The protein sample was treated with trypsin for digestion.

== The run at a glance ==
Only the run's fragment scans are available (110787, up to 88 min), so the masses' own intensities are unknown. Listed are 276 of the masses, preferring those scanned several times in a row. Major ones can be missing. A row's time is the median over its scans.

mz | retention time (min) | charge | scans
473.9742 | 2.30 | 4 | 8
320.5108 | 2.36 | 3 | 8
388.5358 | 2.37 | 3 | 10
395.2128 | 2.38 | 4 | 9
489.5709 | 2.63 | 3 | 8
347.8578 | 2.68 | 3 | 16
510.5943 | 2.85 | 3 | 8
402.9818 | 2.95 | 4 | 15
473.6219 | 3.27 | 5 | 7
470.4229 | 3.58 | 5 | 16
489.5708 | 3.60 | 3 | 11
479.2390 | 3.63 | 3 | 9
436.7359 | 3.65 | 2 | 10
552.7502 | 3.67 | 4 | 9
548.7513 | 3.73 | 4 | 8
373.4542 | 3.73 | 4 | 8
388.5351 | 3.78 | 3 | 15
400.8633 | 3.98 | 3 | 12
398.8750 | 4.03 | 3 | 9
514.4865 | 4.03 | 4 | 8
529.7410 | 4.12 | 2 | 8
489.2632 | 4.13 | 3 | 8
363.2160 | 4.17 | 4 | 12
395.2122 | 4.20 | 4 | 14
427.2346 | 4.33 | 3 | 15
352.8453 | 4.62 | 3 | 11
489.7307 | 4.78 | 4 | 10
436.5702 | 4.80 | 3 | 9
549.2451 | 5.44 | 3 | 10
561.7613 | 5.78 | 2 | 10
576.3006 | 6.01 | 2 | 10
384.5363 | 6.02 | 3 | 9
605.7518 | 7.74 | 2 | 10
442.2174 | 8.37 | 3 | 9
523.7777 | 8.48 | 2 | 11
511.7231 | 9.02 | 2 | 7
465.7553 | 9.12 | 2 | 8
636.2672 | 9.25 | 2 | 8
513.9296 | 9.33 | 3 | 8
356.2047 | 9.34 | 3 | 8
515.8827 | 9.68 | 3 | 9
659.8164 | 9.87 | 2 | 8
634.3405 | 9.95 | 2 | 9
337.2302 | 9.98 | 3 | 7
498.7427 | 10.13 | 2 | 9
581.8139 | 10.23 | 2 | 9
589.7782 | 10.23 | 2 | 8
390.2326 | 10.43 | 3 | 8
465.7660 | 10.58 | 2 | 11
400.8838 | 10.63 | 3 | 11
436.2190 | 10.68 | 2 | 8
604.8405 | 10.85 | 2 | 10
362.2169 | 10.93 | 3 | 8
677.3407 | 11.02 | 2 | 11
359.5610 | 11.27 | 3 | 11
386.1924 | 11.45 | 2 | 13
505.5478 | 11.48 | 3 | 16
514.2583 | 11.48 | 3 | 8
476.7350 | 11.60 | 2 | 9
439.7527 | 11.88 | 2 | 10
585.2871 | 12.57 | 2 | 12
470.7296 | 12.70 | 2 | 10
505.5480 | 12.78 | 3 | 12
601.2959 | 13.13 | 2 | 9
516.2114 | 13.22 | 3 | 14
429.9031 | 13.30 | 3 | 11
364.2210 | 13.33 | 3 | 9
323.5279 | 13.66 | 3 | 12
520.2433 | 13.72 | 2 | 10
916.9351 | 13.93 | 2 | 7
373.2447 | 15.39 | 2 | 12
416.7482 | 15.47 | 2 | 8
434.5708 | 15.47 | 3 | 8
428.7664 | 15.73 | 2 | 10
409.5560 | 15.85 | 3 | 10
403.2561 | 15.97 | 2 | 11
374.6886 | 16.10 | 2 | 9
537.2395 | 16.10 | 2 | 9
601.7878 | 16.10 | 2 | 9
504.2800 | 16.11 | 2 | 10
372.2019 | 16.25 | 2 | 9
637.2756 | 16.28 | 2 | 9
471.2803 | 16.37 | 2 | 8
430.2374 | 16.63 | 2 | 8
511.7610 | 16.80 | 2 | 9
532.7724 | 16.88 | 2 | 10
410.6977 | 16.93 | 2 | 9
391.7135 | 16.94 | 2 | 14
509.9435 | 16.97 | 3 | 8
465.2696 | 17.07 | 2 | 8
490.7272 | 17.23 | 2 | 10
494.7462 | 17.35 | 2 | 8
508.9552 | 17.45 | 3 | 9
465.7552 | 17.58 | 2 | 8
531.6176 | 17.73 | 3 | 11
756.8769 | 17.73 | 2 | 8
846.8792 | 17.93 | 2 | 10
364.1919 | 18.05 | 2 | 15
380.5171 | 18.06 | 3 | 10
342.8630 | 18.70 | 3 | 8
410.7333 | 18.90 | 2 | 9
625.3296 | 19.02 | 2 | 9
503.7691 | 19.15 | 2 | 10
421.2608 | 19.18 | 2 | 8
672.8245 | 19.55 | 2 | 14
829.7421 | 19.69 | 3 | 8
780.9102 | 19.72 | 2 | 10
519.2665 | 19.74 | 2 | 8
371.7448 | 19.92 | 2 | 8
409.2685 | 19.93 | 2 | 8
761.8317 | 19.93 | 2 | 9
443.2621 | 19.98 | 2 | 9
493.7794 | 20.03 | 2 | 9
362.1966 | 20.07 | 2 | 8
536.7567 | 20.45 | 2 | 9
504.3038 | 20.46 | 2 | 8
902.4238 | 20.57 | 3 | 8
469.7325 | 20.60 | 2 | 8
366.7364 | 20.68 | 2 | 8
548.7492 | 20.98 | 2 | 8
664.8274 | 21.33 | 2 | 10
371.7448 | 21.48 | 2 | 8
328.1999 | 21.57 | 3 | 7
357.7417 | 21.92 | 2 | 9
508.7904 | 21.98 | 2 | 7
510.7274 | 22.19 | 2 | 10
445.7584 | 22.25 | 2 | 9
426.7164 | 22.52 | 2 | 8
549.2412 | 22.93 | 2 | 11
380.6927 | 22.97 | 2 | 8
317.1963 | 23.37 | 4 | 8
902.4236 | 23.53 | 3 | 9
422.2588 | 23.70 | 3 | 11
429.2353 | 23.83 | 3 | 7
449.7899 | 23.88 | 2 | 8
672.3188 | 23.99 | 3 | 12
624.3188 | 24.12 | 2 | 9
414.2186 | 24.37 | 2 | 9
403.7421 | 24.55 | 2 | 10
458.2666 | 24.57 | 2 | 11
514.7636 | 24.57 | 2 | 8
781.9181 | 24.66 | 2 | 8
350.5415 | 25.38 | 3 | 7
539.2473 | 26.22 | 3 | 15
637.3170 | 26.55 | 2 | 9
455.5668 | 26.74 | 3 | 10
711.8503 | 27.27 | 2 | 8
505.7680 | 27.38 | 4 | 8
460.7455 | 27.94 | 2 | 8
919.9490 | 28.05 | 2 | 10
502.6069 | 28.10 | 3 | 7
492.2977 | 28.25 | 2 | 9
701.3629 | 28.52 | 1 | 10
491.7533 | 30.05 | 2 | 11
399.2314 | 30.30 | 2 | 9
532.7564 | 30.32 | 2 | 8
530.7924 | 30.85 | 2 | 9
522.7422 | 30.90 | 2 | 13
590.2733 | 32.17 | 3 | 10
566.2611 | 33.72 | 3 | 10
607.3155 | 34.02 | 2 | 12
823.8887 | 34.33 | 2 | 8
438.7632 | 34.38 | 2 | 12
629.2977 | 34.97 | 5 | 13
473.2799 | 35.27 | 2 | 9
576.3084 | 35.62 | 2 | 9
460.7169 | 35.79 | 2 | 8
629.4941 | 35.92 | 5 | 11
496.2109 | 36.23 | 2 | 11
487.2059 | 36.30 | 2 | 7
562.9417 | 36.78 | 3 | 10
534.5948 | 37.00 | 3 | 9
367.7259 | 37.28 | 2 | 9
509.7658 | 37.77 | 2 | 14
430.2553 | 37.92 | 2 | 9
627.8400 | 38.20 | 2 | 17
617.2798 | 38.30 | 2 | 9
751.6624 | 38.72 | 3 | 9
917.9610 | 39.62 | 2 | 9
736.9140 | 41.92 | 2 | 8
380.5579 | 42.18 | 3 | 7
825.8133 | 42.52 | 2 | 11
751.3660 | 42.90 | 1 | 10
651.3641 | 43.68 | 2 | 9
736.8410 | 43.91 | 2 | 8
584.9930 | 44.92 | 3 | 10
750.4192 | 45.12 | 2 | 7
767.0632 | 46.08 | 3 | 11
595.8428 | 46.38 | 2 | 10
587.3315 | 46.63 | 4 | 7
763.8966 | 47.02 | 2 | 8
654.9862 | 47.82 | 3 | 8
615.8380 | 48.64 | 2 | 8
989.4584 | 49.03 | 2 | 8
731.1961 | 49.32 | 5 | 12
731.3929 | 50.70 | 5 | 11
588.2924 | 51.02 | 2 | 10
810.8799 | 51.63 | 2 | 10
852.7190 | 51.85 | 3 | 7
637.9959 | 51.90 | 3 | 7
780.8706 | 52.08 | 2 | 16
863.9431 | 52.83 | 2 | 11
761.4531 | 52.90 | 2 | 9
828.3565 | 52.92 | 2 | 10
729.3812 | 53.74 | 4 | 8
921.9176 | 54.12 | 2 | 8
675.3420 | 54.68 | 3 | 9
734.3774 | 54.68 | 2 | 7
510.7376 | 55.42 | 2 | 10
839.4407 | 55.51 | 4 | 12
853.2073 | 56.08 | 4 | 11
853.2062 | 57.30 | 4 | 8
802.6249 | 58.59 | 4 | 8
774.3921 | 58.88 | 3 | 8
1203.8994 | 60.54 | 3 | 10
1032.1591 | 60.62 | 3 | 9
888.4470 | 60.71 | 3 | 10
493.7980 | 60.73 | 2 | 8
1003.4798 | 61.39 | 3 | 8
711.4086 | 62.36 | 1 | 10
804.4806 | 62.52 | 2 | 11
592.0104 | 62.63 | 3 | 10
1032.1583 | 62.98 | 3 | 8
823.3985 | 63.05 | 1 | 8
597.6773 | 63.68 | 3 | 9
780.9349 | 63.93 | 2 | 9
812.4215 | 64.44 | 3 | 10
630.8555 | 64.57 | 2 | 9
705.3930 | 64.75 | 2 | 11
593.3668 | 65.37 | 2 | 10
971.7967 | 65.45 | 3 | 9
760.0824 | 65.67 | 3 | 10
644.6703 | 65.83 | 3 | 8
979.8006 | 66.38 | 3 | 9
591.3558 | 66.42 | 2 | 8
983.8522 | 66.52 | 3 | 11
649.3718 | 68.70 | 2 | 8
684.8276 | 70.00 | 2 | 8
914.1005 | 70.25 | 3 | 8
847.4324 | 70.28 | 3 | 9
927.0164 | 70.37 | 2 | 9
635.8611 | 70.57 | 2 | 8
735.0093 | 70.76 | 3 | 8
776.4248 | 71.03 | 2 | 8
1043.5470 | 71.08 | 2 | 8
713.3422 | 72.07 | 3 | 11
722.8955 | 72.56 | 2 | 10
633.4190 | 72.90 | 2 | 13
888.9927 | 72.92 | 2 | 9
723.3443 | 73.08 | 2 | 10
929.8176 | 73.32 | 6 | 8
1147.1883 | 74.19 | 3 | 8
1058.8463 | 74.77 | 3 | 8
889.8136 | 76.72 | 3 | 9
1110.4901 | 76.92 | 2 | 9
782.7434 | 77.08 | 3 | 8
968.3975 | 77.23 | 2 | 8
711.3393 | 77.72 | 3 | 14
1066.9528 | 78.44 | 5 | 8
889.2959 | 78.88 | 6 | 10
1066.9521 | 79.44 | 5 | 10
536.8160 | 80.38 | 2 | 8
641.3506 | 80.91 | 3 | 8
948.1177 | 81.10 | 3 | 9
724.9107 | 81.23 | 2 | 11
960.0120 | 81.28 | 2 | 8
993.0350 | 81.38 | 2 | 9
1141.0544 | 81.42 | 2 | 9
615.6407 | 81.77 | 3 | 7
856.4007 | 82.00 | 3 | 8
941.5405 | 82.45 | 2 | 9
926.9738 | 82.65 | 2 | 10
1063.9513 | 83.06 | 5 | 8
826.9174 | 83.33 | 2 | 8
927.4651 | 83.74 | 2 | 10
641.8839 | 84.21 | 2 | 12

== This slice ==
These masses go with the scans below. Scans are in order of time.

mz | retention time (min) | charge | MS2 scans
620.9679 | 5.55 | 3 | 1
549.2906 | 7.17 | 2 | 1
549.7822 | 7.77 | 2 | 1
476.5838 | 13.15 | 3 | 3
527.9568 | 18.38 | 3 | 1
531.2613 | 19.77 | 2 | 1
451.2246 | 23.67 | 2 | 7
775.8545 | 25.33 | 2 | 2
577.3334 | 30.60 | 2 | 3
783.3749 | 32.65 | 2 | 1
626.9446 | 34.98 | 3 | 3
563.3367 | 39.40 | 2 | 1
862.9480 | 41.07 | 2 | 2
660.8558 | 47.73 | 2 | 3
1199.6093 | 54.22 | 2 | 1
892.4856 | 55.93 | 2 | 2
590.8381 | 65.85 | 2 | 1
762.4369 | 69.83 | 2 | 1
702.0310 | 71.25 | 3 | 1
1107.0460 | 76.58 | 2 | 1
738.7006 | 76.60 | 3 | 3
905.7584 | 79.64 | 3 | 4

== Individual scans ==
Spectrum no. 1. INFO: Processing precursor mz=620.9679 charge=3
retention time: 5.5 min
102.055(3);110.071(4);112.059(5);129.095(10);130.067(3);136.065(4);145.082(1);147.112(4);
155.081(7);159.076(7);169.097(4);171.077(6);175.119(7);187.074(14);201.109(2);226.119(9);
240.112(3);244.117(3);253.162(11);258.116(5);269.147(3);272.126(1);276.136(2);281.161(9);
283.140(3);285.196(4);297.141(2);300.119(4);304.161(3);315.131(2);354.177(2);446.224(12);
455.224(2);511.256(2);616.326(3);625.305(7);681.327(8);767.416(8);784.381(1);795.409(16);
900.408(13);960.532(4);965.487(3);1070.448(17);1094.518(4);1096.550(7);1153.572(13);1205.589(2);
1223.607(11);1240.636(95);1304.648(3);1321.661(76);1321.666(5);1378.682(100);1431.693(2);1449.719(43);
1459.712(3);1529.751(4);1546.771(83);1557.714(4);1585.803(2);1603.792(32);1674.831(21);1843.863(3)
Peaks accounted for:
* 1378.682 = y15
* 1546.771 = y17
* 1321.661 = y14
* 1449.719 = y16
* 1603.792 = y18
* 1674.831 = y19
* 187.074 = b2
* 1153.572 = y12
* 226.119 = internal AGP
* 681.327 = y15-NH3(2+)
* 155.081 = internal GP
* 1096.550 = y11
* 159.076 = a2
* 175.119 = y1
* 171.077 = internal P(+15.99)G
* 169.097 = internal PA
* 300.119 = internal P(+15.99)GE
* 1529.751 = y17-NH3
* 102.055 = E immonium
* 304.161 = y2
* 283.140 = internal GPAG
* 315.131 = b4
* 272.126 = y5-H2O(2+)
Best hit: GEAGPAGPAGPAGPRGSP(+15.99)GER, probability 0.60 or GEAGPAGPAGP(+15.99)AGPRGSPGER, probability 0.10 or GEAGPAGPAGPAGP(+15.99)RGSPGER, probability 0.05 or something unlisted, probability 0.25
Too few site-determining ions to place the modification firmly.

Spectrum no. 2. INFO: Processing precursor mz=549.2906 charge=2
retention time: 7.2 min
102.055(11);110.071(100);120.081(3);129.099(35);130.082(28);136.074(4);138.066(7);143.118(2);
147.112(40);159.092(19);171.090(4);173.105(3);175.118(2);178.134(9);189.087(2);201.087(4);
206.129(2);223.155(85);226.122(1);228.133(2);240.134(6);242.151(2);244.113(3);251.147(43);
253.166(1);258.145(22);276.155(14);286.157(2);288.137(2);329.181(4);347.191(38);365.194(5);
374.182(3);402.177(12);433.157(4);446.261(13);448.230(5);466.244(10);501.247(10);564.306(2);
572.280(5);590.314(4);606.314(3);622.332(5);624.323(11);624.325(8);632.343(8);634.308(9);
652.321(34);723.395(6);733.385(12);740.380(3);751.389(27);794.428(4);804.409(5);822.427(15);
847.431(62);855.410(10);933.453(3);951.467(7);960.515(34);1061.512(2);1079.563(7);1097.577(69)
Peaks accounted for:
* 110.071 = H immonium
* 223.155 = a2
* 1097.577 = parent
* 847.431 = y7
* 251.147 = b2
* 147.112 = y1
* 347.191 = y3
* 652.321 = b5
* 960.515 = y8
* 751.389 = b6
* 258.145 = y2-H2O
* 159.092 = W immonium
* 822.427 = b7
* 276.155 = y2
* 446.261 = y4
* 402.177 = internal NTW
* 733.385 = y6
* 102.055 = E immonium
* 466.244 = b4
* 501.247 = internal NTWV
* 634.308 = b5-H2O
* 624.325 = a5
* 632.343 = y5
* 951.467 = b8
* 723.395 = a6
* 804.409 = b7-H2O
* 448.230 = b4-H2O
* 365.194 = b3
* 329.181 = y3-H2O
* 794.428 = a7
* 201.087 = internal AE
* 933.453 = b8-H2O
* 288.137 = internal TW
* 286.157 = internal WV
* 228.133 = internal IN
Best hit: HINTWVAEK, probability 0.99

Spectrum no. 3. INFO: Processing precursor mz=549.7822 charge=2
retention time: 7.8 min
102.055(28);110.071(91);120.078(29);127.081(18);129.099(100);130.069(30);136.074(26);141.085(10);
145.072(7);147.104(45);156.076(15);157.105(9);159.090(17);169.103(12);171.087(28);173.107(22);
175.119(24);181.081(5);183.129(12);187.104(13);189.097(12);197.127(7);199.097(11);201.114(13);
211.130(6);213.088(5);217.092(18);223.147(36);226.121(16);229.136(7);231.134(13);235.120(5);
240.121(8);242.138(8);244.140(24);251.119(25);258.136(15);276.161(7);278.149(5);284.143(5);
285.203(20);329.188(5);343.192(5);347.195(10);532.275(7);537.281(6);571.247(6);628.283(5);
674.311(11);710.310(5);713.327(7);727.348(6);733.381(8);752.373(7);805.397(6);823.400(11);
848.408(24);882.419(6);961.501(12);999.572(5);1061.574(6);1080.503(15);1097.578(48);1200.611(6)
Compared with scan 2, this peptide measures about 0.98 Da heavier. Recurring here: scan 2's y2, y3 and y6. Shifted by that mass: that scan's b6 to 752.373, b7 to 823.400, y7 to 848.408, y8 to 961.501.
Peaks accounted for:
* 110.071 = H immonium
* 102.055 = E immonium
* 848.408 = y7
* 159.090 = W immonium
* 961.501 = y8
* 823.400 = b7
* 347.195 = y3
* 733.381 = y6
* 752.373 = b6
* 276.161 = y2
* 805.397 = b7-H2O
* 329.188 = y3-H2O
Best hit: HIN(+0.98)TWVAEK, probability 0.65 or something unlisted, probability 0.35

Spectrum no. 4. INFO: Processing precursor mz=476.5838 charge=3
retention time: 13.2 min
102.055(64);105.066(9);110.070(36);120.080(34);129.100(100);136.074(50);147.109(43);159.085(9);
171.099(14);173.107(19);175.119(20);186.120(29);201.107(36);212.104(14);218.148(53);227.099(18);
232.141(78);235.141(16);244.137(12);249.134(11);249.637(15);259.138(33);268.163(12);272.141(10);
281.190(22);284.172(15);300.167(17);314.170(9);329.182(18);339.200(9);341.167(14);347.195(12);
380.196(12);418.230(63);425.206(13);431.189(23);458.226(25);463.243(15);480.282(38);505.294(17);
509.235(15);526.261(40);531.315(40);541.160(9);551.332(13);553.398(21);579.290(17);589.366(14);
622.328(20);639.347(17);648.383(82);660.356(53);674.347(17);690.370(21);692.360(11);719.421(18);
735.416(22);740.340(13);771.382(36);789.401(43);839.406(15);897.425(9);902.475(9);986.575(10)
Peaks accounted for:
* 102.055 = E immonium
* 418.230 = y4
* 218.148 = y2
* 660.356 = y6
* 789.401 = y7
* 526.261 = b5
* 531.315 = y5
* 201.107 = y4-NH3(2+)
* 771.382 = y7-H2O
* 186.120 = b2
* 622.328 = b6-NH3
* 329.182 = y3-H2O
* 300.167 = b3
* 639.347 = b6
* 509.235 = b5-NH3
* 380.196 = b4-NH3
* 347.195 = y3
* 897.425 = b8
* 902.475 = y8
* 314.170 = internal EIA
Best hit: GKNPEIEEIAEAK, probability 0.99

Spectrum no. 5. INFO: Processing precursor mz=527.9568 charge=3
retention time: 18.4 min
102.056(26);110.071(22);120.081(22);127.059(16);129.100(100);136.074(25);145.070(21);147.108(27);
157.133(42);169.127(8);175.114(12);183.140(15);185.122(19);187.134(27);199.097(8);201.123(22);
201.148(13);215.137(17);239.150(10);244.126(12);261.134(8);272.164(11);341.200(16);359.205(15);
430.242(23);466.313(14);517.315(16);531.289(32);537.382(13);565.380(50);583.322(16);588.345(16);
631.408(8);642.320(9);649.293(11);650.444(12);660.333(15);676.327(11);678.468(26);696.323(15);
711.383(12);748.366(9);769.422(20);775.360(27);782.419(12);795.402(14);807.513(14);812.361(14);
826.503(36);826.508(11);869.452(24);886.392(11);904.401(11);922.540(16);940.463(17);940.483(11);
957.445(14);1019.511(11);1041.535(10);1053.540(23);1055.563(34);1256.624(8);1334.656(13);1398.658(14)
Peaks accounted for:
* 565.380 = b5
* 531.289 = y5
* 775.360 = y7
* 678.468 = b6
* 102.056 = E immonium
* 430.242 = y4
* 120.081 = b2-NH3(2+)
* 922.540 = b8
* 359.205 = y3
* 660.333 = y6
* 807.513 = b7
* 466.313 = b4
* 904.401 = y8
* 886.392 = y8-H2O
* 239.150 = b2-NH3
* 642.320 = y6-H2O
Best hit: VRPLVLEDETASPR, probability 0.99

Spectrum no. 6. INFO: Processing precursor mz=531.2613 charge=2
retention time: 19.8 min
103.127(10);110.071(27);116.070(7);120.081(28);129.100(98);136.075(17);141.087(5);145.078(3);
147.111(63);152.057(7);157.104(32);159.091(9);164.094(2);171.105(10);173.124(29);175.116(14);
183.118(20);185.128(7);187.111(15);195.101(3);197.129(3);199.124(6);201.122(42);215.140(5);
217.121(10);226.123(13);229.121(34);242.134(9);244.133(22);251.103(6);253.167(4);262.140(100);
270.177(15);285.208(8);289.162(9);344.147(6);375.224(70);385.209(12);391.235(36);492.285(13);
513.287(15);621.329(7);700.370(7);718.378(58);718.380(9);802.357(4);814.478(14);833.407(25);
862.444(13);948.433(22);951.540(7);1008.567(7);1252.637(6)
Peaks accounted for:
* 147.111 = y1
* 718.378 = y6
* 201.122 = a2
* 391.235 = y3
* 229.121 = b2
* 120.081 = F immonium
* 833.407 = y7
* 948.433 = y8
* 492.285 = y4
* 621.329 = y5
* 700.370 = y6-H2O
* 344.147 = b3
Best hit: LDDPETPFK, probability 0.99

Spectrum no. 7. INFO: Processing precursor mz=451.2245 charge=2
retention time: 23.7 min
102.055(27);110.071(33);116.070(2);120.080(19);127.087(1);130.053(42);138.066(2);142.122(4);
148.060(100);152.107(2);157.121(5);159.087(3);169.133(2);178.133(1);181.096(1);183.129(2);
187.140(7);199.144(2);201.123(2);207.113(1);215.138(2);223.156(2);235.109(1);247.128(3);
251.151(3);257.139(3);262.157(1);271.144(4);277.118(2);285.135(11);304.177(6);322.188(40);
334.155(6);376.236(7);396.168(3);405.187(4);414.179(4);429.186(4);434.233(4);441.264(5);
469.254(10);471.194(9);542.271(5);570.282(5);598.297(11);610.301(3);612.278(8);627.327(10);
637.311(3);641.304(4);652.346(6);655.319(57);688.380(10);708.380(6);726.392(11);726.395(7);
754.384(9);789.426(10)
Peaks accounted for:
* 148.060 = y1
* 655.319 = b6
* 322.188 = b3
* 110.071 = H immonium
* 102.055 = E immonium
* 120.080 = F immonium
* 285.135 = internal HF
* 726.392 = a7
* 598.297 = b5
* 627.327 = a6
* 469.254 = b4
* 754.384 = b7
* 471.194 = internal HFEG
* 304.177 = b3-H2O
* 414.179 = internal HFE
* 257.139 = internal HF-CO
* 396.168 = internal HFE-H2O
* 251.151 = internal LH
* 637.311 = b6-H2O
* 247.128 = y2
* 277.118 = internal FE
* 223.156 = internal LH-CO
Best hit: ALHFEGVE, probability 0.95

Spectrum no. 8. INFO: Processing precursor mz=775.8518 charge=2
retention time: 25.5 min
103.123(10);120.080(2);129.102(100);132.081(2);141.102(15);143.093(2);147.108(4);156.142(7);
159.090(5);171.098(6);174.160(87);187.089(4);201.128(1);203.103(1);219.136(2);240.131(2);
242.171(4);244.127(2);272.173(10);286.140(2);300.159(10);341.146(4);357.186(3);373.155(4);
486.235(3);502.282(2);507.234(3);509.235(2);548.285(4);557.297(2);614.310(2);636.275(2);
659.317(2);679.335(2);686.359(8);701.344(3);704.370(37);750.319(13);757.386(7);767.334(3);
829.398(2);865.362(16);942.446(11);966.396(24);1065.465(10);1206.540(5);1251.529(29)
Peaks accounted for:
* 1251.529 = y11
* 966.396 = y8
* 1065.465 = y9
* 272.173 = a2
* 159.090 = W immonium
* 507.234 = y4
* 767.334 = parent-NH3(2+)
* 486.235 = b4
* 286.140 = internal GEV
Best hit: LWGEVTENDSMNR, probability 0.99

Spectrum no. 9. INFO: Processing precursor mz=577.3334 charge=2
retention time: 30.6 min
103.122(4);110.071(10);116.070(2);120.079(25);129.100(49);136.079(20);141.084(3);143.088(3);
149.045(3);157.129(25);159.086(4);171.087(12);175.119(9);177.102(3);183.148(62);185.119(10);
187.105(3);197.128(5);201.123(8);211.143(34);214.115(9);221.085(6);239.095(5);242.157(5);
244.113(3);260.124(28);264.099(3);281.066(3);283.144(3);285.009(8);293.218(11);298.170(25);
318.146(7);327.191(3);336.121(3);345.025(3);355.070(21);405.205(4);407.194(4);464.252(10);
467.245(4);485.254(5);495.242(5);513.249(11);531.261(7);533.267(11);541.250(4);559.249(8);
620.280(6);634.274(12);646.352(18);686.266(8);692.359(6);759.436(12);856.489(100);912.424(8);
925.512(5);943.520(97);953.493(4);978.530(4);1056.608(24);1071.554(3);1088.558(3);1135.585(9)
Peaks accounted for:
* 856.489 = y7
* 943.520 = y8
* 183.148 = a2
* 211.143 = b2
* 1056.608 = y9
* 646.352 = y5
* 759.436 = y6
* 533.267 = y4
* 175.119 = y1
* 201.123 = internal LS
* 925.512 = y8-H2O
* 405.205 = y3
Best hit: PLSPLLQTER, probability 0.99

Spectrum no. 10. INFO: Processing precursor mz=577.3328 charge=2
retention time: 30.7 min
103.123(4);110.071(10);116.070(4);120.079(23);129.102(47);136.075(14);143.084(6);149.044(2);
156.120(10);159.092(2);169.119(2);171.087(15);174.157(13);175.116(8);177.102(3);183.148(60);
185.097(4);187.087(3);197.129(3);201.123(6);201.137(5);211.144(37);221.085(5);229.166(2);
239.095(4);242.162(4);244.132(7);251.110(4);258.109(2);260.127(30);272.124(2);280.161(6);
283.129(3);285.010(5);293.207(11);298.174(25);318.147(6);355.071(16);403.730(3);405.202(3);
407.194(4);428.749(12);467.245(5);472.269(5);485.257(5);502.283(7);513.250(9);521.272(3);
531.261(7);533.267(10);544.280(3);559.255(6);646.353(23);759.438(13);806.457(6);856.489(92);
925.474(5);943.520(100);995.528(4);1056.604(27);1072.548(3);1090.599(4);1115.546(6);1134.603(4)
Same precursor as scan 9 and at about the same time. The peaks in common include scan 9's y1, y3, y4, y5, y6, y7, y8 and y9.
Peaks accounted for:
* 943.520 = y8
* 856.489 = y7
* 183.148 = a2
* 211.144 = b2
* 1056.604 = y9
* 298.174 = b3
* 646.353 = y5
* 759.438 = y6
* 428.749 = y7(2+)
* 533.267 = y4
* 175.116 = y1
* 201.123 = internal LS
* 280.161 = b3-H2O
* 472.269 = y8(2+)
* 405.202 = y3
Best hit: PLSPLLQTER, probability 0.99

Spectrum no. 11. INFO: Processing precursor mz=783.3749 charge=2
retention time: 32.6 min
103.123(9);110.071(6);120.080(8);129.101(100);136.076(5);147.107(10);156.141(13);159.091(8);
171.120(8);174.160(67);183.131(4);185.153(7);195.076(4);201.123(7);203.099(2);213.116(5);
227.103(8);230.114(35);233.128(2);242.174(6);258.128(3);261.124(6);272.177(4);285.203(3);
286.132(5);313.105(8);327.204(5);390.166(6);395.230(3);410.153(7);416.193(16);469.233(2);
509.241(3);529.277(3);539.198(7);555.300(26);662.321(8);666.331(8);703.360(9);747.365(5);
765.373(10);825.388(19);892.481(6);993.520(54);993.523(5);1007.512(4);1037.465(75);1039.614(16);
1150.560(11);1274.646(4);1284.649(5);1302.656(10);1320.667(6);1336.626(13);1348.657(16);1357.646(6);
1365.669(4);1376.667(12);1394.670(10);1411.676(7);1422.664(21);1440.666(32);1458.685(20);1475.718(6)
Peaks accounted for:
* 1037.465 = y10
* 230.114 = b2
* 825.388 = y8
* 416.193 = b3
* 1336.626 = y12
* 1150.560 = y11
* 159.091 = W immonium
* 662.321 = y7
* 136.076 = Y immonium
* 529.277 = b4
Best hit: TQWLPDYGANSTGR, probability 0.60 or something unlisted, probability 0.40

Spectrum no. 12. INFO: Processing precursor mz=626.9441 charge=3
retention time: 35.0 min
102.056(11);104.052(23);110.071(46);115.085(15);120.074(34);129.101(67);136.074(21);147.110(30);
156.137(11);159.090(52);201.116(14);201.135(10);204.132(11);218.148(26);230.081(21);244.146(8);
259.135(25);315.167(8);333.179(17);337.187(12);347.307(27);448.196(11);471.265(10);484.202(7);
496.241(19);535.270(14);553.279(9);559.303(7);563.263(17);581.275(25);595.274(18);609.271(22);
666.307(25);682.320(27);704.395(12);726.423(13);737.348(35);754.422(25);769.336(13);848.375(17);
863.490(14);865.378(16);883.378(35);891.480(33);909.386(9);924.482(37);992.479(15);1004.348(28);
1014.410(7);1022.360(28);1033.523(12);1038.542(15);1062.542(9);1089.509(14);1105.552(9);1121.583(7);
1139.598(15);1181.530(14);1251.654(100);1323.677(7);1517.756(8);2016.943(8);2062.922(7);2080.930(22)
Peaks accounted for:
* 129.101 = y1-H2O
* 737.348 = y7
* 883.378 = b9
* 147.110 = y1
* 666.307 = y6
* 104.052 = M immonium
* 595.274 = y5
* 848.375 = y8-NH3
* 333.179 = y3
* 865.378 = b9-H2O
* 769.336 = b8
* 102.056 = E immonium
* 204.132 = y2
* 448.196 = y4
* 315.167 = y3-H2O
* 1014.410 = b10
* 484.202 = b5
Best hit: APEGELGDNMQAAFDEGK, probability 0.99

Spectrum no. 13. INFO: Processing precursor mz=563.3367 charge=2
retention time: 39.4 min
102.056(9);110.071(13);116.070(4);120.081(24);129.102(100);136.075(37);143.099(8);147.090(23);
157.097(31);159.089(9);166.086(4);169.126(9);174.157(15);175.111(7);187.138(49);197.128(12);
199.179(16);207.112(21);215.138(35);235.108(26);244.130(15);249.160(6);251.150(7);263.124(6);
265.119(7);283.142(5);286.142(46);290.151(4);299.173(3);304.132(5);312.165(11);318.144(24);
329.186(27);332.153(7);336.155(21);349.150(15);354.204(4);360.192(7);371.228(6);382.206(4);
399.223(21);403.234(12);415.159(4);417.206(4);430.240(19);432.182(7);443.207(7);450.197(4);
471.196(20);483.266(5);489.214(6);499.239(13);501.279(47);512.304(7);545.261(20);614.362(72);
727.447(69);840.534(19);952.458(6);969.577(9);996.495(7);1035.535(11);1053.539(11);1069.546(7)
Peaks accounted for:
* 129.102 = a2
* 614.362 = y6
* 727.447 = y7
* 501.279 = y5
* 286.142 = b3
* 157.097 = b2
* 399.223 = b4
* 840.534 = y8
* 430.240 = y4
* 312.165 = y3-NH3
* 102.056 = E immonium
* 969.577 = y9
* 512.304 = b5
* 371.228 = a4
* 483.266 = y5-H2O
* 299.173 = y6-NH3(2+)
Best hit: GVEILIATPGR, probability 0.99

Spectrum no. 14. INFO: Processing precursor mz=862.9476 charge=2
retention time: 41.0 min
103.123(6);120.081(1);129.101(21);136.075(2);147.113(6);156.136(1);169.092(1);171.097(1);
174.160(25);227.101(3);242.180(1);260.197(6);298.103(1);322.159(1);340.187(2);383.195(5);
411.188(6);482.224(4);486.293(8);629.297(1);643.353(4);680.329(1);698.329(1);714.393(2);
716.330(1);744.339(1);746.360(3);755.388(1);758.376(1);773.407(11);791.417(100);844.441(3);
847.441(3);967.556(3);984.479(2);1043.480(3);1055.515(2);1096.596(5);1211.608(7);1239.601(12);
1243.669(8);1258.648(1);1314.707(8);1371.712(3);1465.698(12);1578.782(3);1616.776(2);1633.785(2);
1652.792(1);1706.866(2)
Peaks accounted for:
* 129.101 = y1-H2O
* 1465.698 = b13
* 1239.601 = b11
* 1314.707 = y11
* 486.293 = y4
* 1243.669 = y10
* 1211.608 = a11
* 260.197 = y2
* 147.113 = y1
* 411.188 = b4
* 1096.596 = y9
* 383.195 = a4
* 482.224 = b5
* 967.556 = y8
* 1043.480 = b9
* 1578.782 = b14
* 714.393 = y12(2+)
* 340.187 = internal PEI
* 120.081 = F immonium
* 298.103 = b3
* 629.297 = b6
Best hit: (-17.03)-QGEIAFEERPVPEIK, probability 0.99

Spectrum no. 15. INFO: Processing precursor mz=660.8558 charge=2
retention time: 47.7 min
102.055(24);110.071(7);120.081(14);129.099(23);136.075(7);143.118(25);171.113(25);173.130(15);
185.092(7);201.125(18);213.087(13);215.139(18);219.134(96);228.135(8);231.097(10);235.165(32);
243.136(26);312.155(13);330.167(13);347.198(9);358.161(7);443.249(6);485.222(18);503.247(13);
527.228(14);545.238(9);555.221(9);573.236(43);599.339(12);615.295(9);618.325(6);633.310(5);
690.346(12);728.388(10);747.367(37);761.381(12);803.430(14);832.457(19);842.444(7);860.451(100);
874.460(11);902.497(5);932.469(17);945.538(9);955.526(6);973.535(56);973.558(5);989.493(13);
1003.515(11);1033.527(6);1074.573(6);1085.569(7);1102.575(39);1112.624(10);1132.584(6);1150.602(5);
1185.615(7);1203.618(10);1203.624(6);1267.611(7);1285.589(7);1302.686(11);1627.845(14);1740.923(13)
Peaks accounted for:
* 860.451 = b8
* 219.134 = y2
* 973.535 = b9
* 1102.575 = b10
* 747.367 = b7
* 243.136 = internal EI
* 171.113 = b2
* 143.118 = a2
* 102.055 = E immonium
* 832.457 = a8
* 215.139 = internal EI-CO
* 201.125 = y2-H2O
* 120.081 = F immonium
* 330.167 = y3-H2O
* 213.087 = internal ET-H2O
* 231.097 = internal ET
* 945.538 = a9
* 228.135 = b3
* 842.444 = b8-H2O
* 358.161 = internal DEI
* 1185.615 = b11-H2O
* 1132.584 = y10-H2O
* 1203.624 = b11
* 618.325 = b6
* 955.526 = b9-H2O
* 443.249 = y4-H2O
* 1150.602 = y10
Best hit: VAGFKDEILETV, probability 0.99

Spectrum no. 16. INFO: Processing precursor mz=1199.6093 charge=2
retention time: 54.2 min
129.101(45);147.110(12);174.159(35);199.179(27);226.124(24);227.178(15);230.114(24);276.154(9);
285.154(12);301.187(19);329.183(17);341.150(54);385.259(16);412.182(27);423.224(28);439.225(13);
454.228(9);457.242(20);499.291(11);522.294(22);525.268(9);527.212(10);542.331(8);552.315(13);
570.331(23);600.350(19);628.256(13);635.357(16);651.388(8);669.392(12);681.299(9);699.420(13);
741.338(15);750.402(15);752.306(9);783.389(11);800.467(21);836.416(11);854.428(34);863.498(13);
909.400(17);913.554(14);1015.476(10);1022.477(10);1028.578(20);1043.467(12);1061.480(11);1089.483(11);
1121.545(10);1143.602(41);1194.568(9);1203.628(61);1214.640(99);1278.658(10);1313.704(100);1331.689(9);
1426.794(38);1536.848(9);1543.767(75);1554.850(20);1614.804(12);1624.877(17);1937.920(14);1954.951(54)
Peaks accounted for:
* 1543.767 = y13
* 1203.628 = y10
* 1954.951 = y17
* 129.101 = y1-H2O
* 854.428 = b8
* 423.224 = y3
* 199.179 = a2
* 412.182 = internal PQDA
* 522.294 = y4
* 227.178 = b2
* 750.402 = y6
* 1937.920 = y17-NH3
* 863.498 = y7
* 1614.804 = y14
* 147.110 = y1
* 783.389 = b7
* 836.416 = b8-H2O
* 1331.689 = y11
* 454.228 = internal PQDL
* 1194.568 = b11
* 276.154 = y2
Best hit: LITDPQDAPDQPQDLDIVFEK isolated at M+1, probability 0.90

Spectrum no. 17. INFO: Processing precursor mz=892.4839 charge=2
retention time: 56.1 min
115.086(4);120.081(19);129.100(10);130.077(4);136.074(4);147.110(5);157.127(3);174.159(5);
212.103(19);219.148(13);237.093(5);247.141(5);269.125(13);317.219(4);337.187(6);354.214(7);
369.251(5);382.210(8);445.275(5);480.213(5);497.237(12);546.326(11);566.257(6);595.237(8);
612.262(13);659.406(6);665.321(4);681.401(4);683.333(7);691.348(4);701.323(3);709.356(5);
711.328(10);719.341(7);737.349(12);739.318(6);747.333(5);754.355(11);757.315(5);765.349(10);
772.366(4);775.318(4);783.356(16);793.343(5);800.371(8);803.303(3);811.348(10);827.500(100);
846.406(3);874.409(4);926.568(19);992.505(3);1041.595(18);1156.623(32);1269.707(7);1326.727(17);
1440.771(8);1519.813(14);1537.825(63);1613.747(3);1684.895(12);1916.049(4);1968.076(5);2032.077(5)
Peaks accounted for:
* 827.500 = y8
* 1537.825 = y15
* 1156.623 = y11
* 212.103 = internal PN
* 120.081 = F immonium
* 926.568 = y9
* 1041.595 = y10
* 1326.727 = y13
* 1519.813 = y15-H2O
* 269.125 = internal PNG
* 612.262 = internal PNGLDD
* 219.148 = a2
* 497.237 = internal PNGLD
* 1684.895 = y16
* 546.326 = y5
* 382.210 = internal PNGL
* 1440.771 = y14
* 1269.707 = y12
* 659.406 = y6
* 445.275 = y4
* 317.219 = y3
Best hit: VFPNGLDDVPALTQGIK, probability 0.99

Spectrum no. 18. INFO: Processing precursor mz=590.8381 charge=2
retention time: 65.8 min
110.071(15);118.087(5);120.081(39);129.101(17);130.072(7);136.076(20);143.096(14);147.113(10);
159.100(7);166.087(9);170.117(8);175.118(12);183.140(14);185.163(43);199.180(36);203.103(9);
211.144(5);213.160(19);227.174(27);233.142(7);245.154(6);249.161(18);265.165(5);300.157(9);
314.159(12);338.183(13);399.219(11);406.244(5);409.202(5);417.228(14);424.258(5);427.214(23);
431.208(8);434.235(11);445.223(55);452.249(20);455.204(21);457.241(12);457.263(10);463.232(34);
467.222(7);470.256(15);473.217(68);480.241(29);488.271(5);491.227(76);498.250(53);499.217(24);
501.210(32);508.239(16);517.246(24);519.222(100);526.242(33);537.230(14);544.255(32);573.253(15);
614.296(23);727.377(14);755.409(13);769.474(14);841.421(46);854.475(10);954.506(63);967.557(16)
Peaks accounted for:
* 954.506 = y7
* 841.421 = y6
* 120.081 = F immonium
* 199.180 = a2
* 227.174 = b2
* 614.296 = y4
* 136.076 = Y immonium
* 727.377 = y5
* 338.183 = y2
* 175.118 = y1
* 467.222 = y3
Best hit: LLLNLFEYR, probability 0.99

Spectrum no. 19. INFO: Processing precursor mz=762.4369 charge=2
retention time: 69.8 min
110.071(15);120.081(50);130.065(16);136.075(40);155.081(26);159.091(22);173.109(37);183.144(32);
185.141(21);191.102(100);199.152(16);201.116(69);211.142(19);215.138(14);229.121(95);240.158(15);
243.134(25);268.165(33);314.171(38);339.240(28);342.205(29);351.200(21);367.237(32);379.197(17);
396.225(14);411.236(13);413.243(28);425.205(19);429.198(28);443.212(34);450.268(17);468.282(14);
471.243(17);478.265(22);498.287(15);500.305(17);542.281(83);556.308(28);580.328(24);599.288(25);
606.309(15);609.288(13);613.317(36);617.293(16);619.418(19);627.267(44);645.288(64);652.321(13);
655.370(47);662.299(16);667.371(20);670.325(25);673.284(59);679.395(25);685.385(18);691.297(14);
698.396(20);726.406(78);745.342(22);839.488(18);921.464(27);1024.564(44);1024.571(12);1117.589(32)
Peaks accounted for:
* 191.102 = y2
* 229.121 = b2
* 542.281 = b5
* 726.406 = b7
* 655.370 = b6
* 1024.564 = b10
* 314.171 = internal IEA
* 443.212 = internal EIEA
* 268.165 = internal GPL
* 342.205 = b3
* 667.371 = y7-H2O
* 839.488 = b8
* 685.385 = y7
* 500.305 = y5
* 471.243 = b4
* 396.225 = internal IQGP
Best hit: VEIEAIAIQGPLVTA, probability 0.99

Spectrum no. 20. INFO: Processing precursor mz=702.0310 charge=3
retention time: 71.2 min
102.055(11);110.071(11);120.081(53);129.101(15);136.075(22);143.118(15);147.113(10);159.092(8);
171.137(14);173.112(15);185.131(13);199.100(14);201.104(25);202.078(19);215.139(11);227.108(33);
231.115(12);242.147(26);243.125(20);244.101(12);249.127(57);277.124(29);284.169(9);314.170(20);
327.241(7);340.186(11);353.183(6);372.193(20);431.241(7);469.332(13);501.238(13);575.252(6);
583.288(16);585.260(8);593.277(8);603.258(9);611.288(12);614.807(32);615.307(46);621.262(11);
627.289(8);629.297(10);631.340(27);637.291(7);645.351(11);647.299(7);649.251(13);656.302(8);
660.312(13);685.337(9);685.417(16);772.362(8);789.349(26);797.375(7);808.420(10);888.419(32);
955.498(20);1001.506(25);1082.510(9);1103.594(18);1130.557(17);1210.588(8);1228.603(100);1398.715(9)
Peaks accounted for:
* 120.081 = F immonium
* 631.340 = b6
* 1001.506 = y17(2+)
* 955.498 = b9-H2O
* 1130.557 = y9
* 102.055 = E immonium
* 215.139 = b2
Best hit: TLELSSVKDLSQFGFFER isolated at M+1, probability 0.25 or SFGRSAHLQAHQKVHTGDK, probability 0.10 or something unlisted, probability 0.65
More than one sequence is compatible with the scan.

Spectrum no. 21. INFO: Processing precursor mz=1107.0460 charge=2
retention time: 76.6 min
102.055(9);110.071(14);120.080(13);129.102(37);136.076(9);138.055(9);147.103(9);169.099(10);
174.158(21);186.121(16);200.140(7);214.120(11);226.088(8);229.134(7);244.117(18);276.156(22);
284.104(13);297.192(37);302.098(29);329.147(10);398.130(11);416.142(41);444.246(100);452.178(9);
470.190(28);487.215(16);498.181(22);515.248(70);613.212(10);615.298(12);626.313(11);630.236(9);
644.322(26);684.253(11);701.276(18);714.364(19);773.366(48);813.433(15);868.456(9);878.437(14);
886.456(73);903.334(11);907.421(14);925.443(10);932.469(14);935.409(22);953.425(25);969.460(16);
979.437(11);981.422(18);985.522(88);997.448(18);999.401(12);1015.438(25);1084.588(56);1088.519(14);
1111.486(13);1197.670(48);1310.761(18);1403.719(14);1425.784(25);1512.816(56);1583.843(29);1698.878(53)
Peaks accounted for:
* 444.246 = y4
* 985.522 = y9
* 886.456 = y8
* 1512.816 = y14
* 1084.588 = y10
* 1698.878 = y16
* 1197.670 = y11
* 773.366 = y7
* 416.142 = b4
* 297.192 = internal PAK
* 302.098 = b3
* 1583.843 = y15
* 644.322 = y6
* 1425.784 = y13
* 276.156 = y2
* 498.181 = b5-NH3
* 701.276 = b7
* 1310.761 = y12
* 1111.486 = b11-H2O
* 999.401 = b10-NH3
* 398.130 = b4-H2O
* 214.120 = internal NV
* 626.313 = y6-H2O
* 684.253 = b7-NH3
* 903.334 = b9
* 329.147 = internal NVD
* 169.099 = internal AP
* 613.212 = b6-NH3
* 102.055 = E immonium
* 630.236 = b6
* 200.140 = internal AK
Best hit: DGENVDASDLLVVLEEAPAKE, probability 0.99

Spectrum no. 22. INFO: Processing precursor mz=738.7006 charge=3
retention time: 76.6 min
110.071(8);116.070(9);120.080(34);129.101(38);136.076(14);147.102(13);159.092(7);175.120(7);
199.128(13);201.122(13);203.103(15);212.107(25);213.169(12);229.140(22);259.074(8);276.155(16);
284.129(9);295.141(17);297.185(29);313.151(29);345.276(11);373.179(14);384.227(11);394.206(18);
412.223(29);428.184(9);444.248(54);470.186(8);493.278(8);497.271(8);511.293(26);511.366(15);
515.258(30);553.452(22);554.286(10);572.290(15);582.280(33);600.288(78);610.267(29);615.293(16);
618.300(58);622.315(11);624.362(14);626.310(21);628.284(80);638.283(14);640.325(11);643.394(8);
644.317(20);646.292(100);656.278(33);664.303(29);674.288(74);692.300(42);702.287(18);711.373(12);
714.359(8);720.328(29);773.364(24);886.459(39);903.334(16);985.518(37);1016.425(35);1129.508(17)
Peaks accounted for:
* 444.248 = y4
* 886.459 = y8
* 985.518 = y9
* 1016.425 = b10
* 773.364 = y7
* 626.310 = y6-H2O
* 644.317 = y6
* 1129.508 = b11
* 276.155 = y2
* 903.334 = b9
* 497.271 = y5-H2O
Best hit: DGENVDASDLLVVLEEAPAKE isolated at M+1, probability 0.90

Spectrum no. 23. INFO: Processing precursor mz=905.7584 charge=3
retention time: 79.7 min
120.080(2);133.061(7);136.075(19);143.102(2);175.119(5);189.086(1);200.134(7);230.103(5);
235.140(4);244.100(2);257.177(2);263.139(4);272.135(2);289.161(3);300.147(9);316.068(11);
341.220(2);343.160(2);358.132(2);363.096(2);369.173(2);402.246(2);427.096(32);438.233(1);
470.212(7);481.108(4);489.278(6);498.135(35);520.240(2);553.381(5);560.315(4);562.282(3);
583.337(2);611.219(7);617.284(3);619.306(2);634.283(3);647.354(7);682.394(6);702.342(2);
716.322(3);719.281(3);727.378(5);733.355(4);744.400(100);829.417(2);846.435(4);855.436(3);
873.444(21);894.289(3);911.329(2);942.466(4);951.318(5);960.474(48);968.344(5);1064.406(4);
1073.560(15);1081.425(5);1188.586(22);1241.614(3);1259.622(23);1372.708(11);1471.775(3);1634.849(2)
Peaks accounted for:
* 744.400 = y7
* 960.474 = y9
* 498.135 = b4
* 427.096 = b3
* 1259.622 = y12
* 1188.586 = y11
* 873.444 = y8
* 136.075 = Y immonium
* 1073.560 = y10
* 1372.708 = y13
* 611.219 = b5
* 647.354 = y6
* 489.278 = y4
* 1081.425 = b10
* 968.344 = b9
* 951.318 = b9-NH3
* 727.378 = y7-NH3
* 175.119 = y1
* 263.139 = internal YV
* 942.466 = y9-H2O
* 1064.406 = b10-NH3
* 560.315 = y5
* 481.108 = b4-NH3
* 1471.775 = y14
* 289.161 = y2
* 855.436 = y8-H2O
* 1241.614 = y12-H2O
* 894.289 = b8-NH3
* 911.329 = b8
* 402.246 = y3
* 363.096 = b3-CH4SO
* 1634.849 = y15
* 343.160 = internal LND
* 272.135 = y2-NH3
Best hit: C(+47.98)M(+15.99)QALNDAGIYVIADLSEPSASINR, probability 0.90

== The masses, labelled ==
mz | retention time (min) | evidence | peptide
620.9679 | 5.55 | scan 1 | GEAGPAGPAGPAGPRGSP(+15.99)GER (uncertain)
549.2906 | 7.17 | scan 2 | HINTWVAEK
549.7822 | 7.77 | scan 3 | HIN(+0.98)TWVAEK (uncertain)
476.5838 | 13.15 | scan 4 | GKNPEIEEIAEAK
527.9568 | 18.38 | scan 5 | VRPLVLEDETASPR
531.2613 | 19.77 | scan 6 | LDDPETPFK
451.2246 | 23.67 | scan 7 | ALHFEGVE
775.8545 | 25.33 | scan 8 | LWGEVTENDSMNR
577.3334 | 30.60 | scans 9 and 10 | PLSPLLQTER
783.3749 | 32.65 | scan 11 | TQWLPDYGANSTGR (uncertain)
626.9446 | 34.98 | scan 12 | APEGELGDNMQAAFDEGK
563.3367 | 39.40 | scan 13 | GVEILIATPGR
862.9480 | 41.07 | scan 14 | (-17.03)-QGEIAFEERPVPEIK
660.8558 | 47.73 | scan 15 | VAGFKDEILETV
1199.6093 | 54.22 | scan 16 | LITDPQDAPDQPQDLDIVFEK isolated at M+1
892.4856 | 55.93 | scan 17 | VFPNGLDDVPALTQGIK
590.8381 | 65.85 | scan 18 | LLLNLFEYR
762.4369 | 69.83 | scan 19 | VEIEAIAIQGPLVTA
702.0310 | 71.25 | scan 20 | TLELSSVKDLSQFGFFER isolated at M+1 (only a guess)
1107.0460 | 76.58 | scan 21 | DGENVDASDLLVVLEEAPAKE
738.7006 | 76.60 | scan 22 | DGENVDASDLLVVLEEAPAKE isolated at M+1
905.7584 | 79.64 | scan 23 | C(+47.98)M(+15.99)QALNDAGIYVIADLSEPSASINR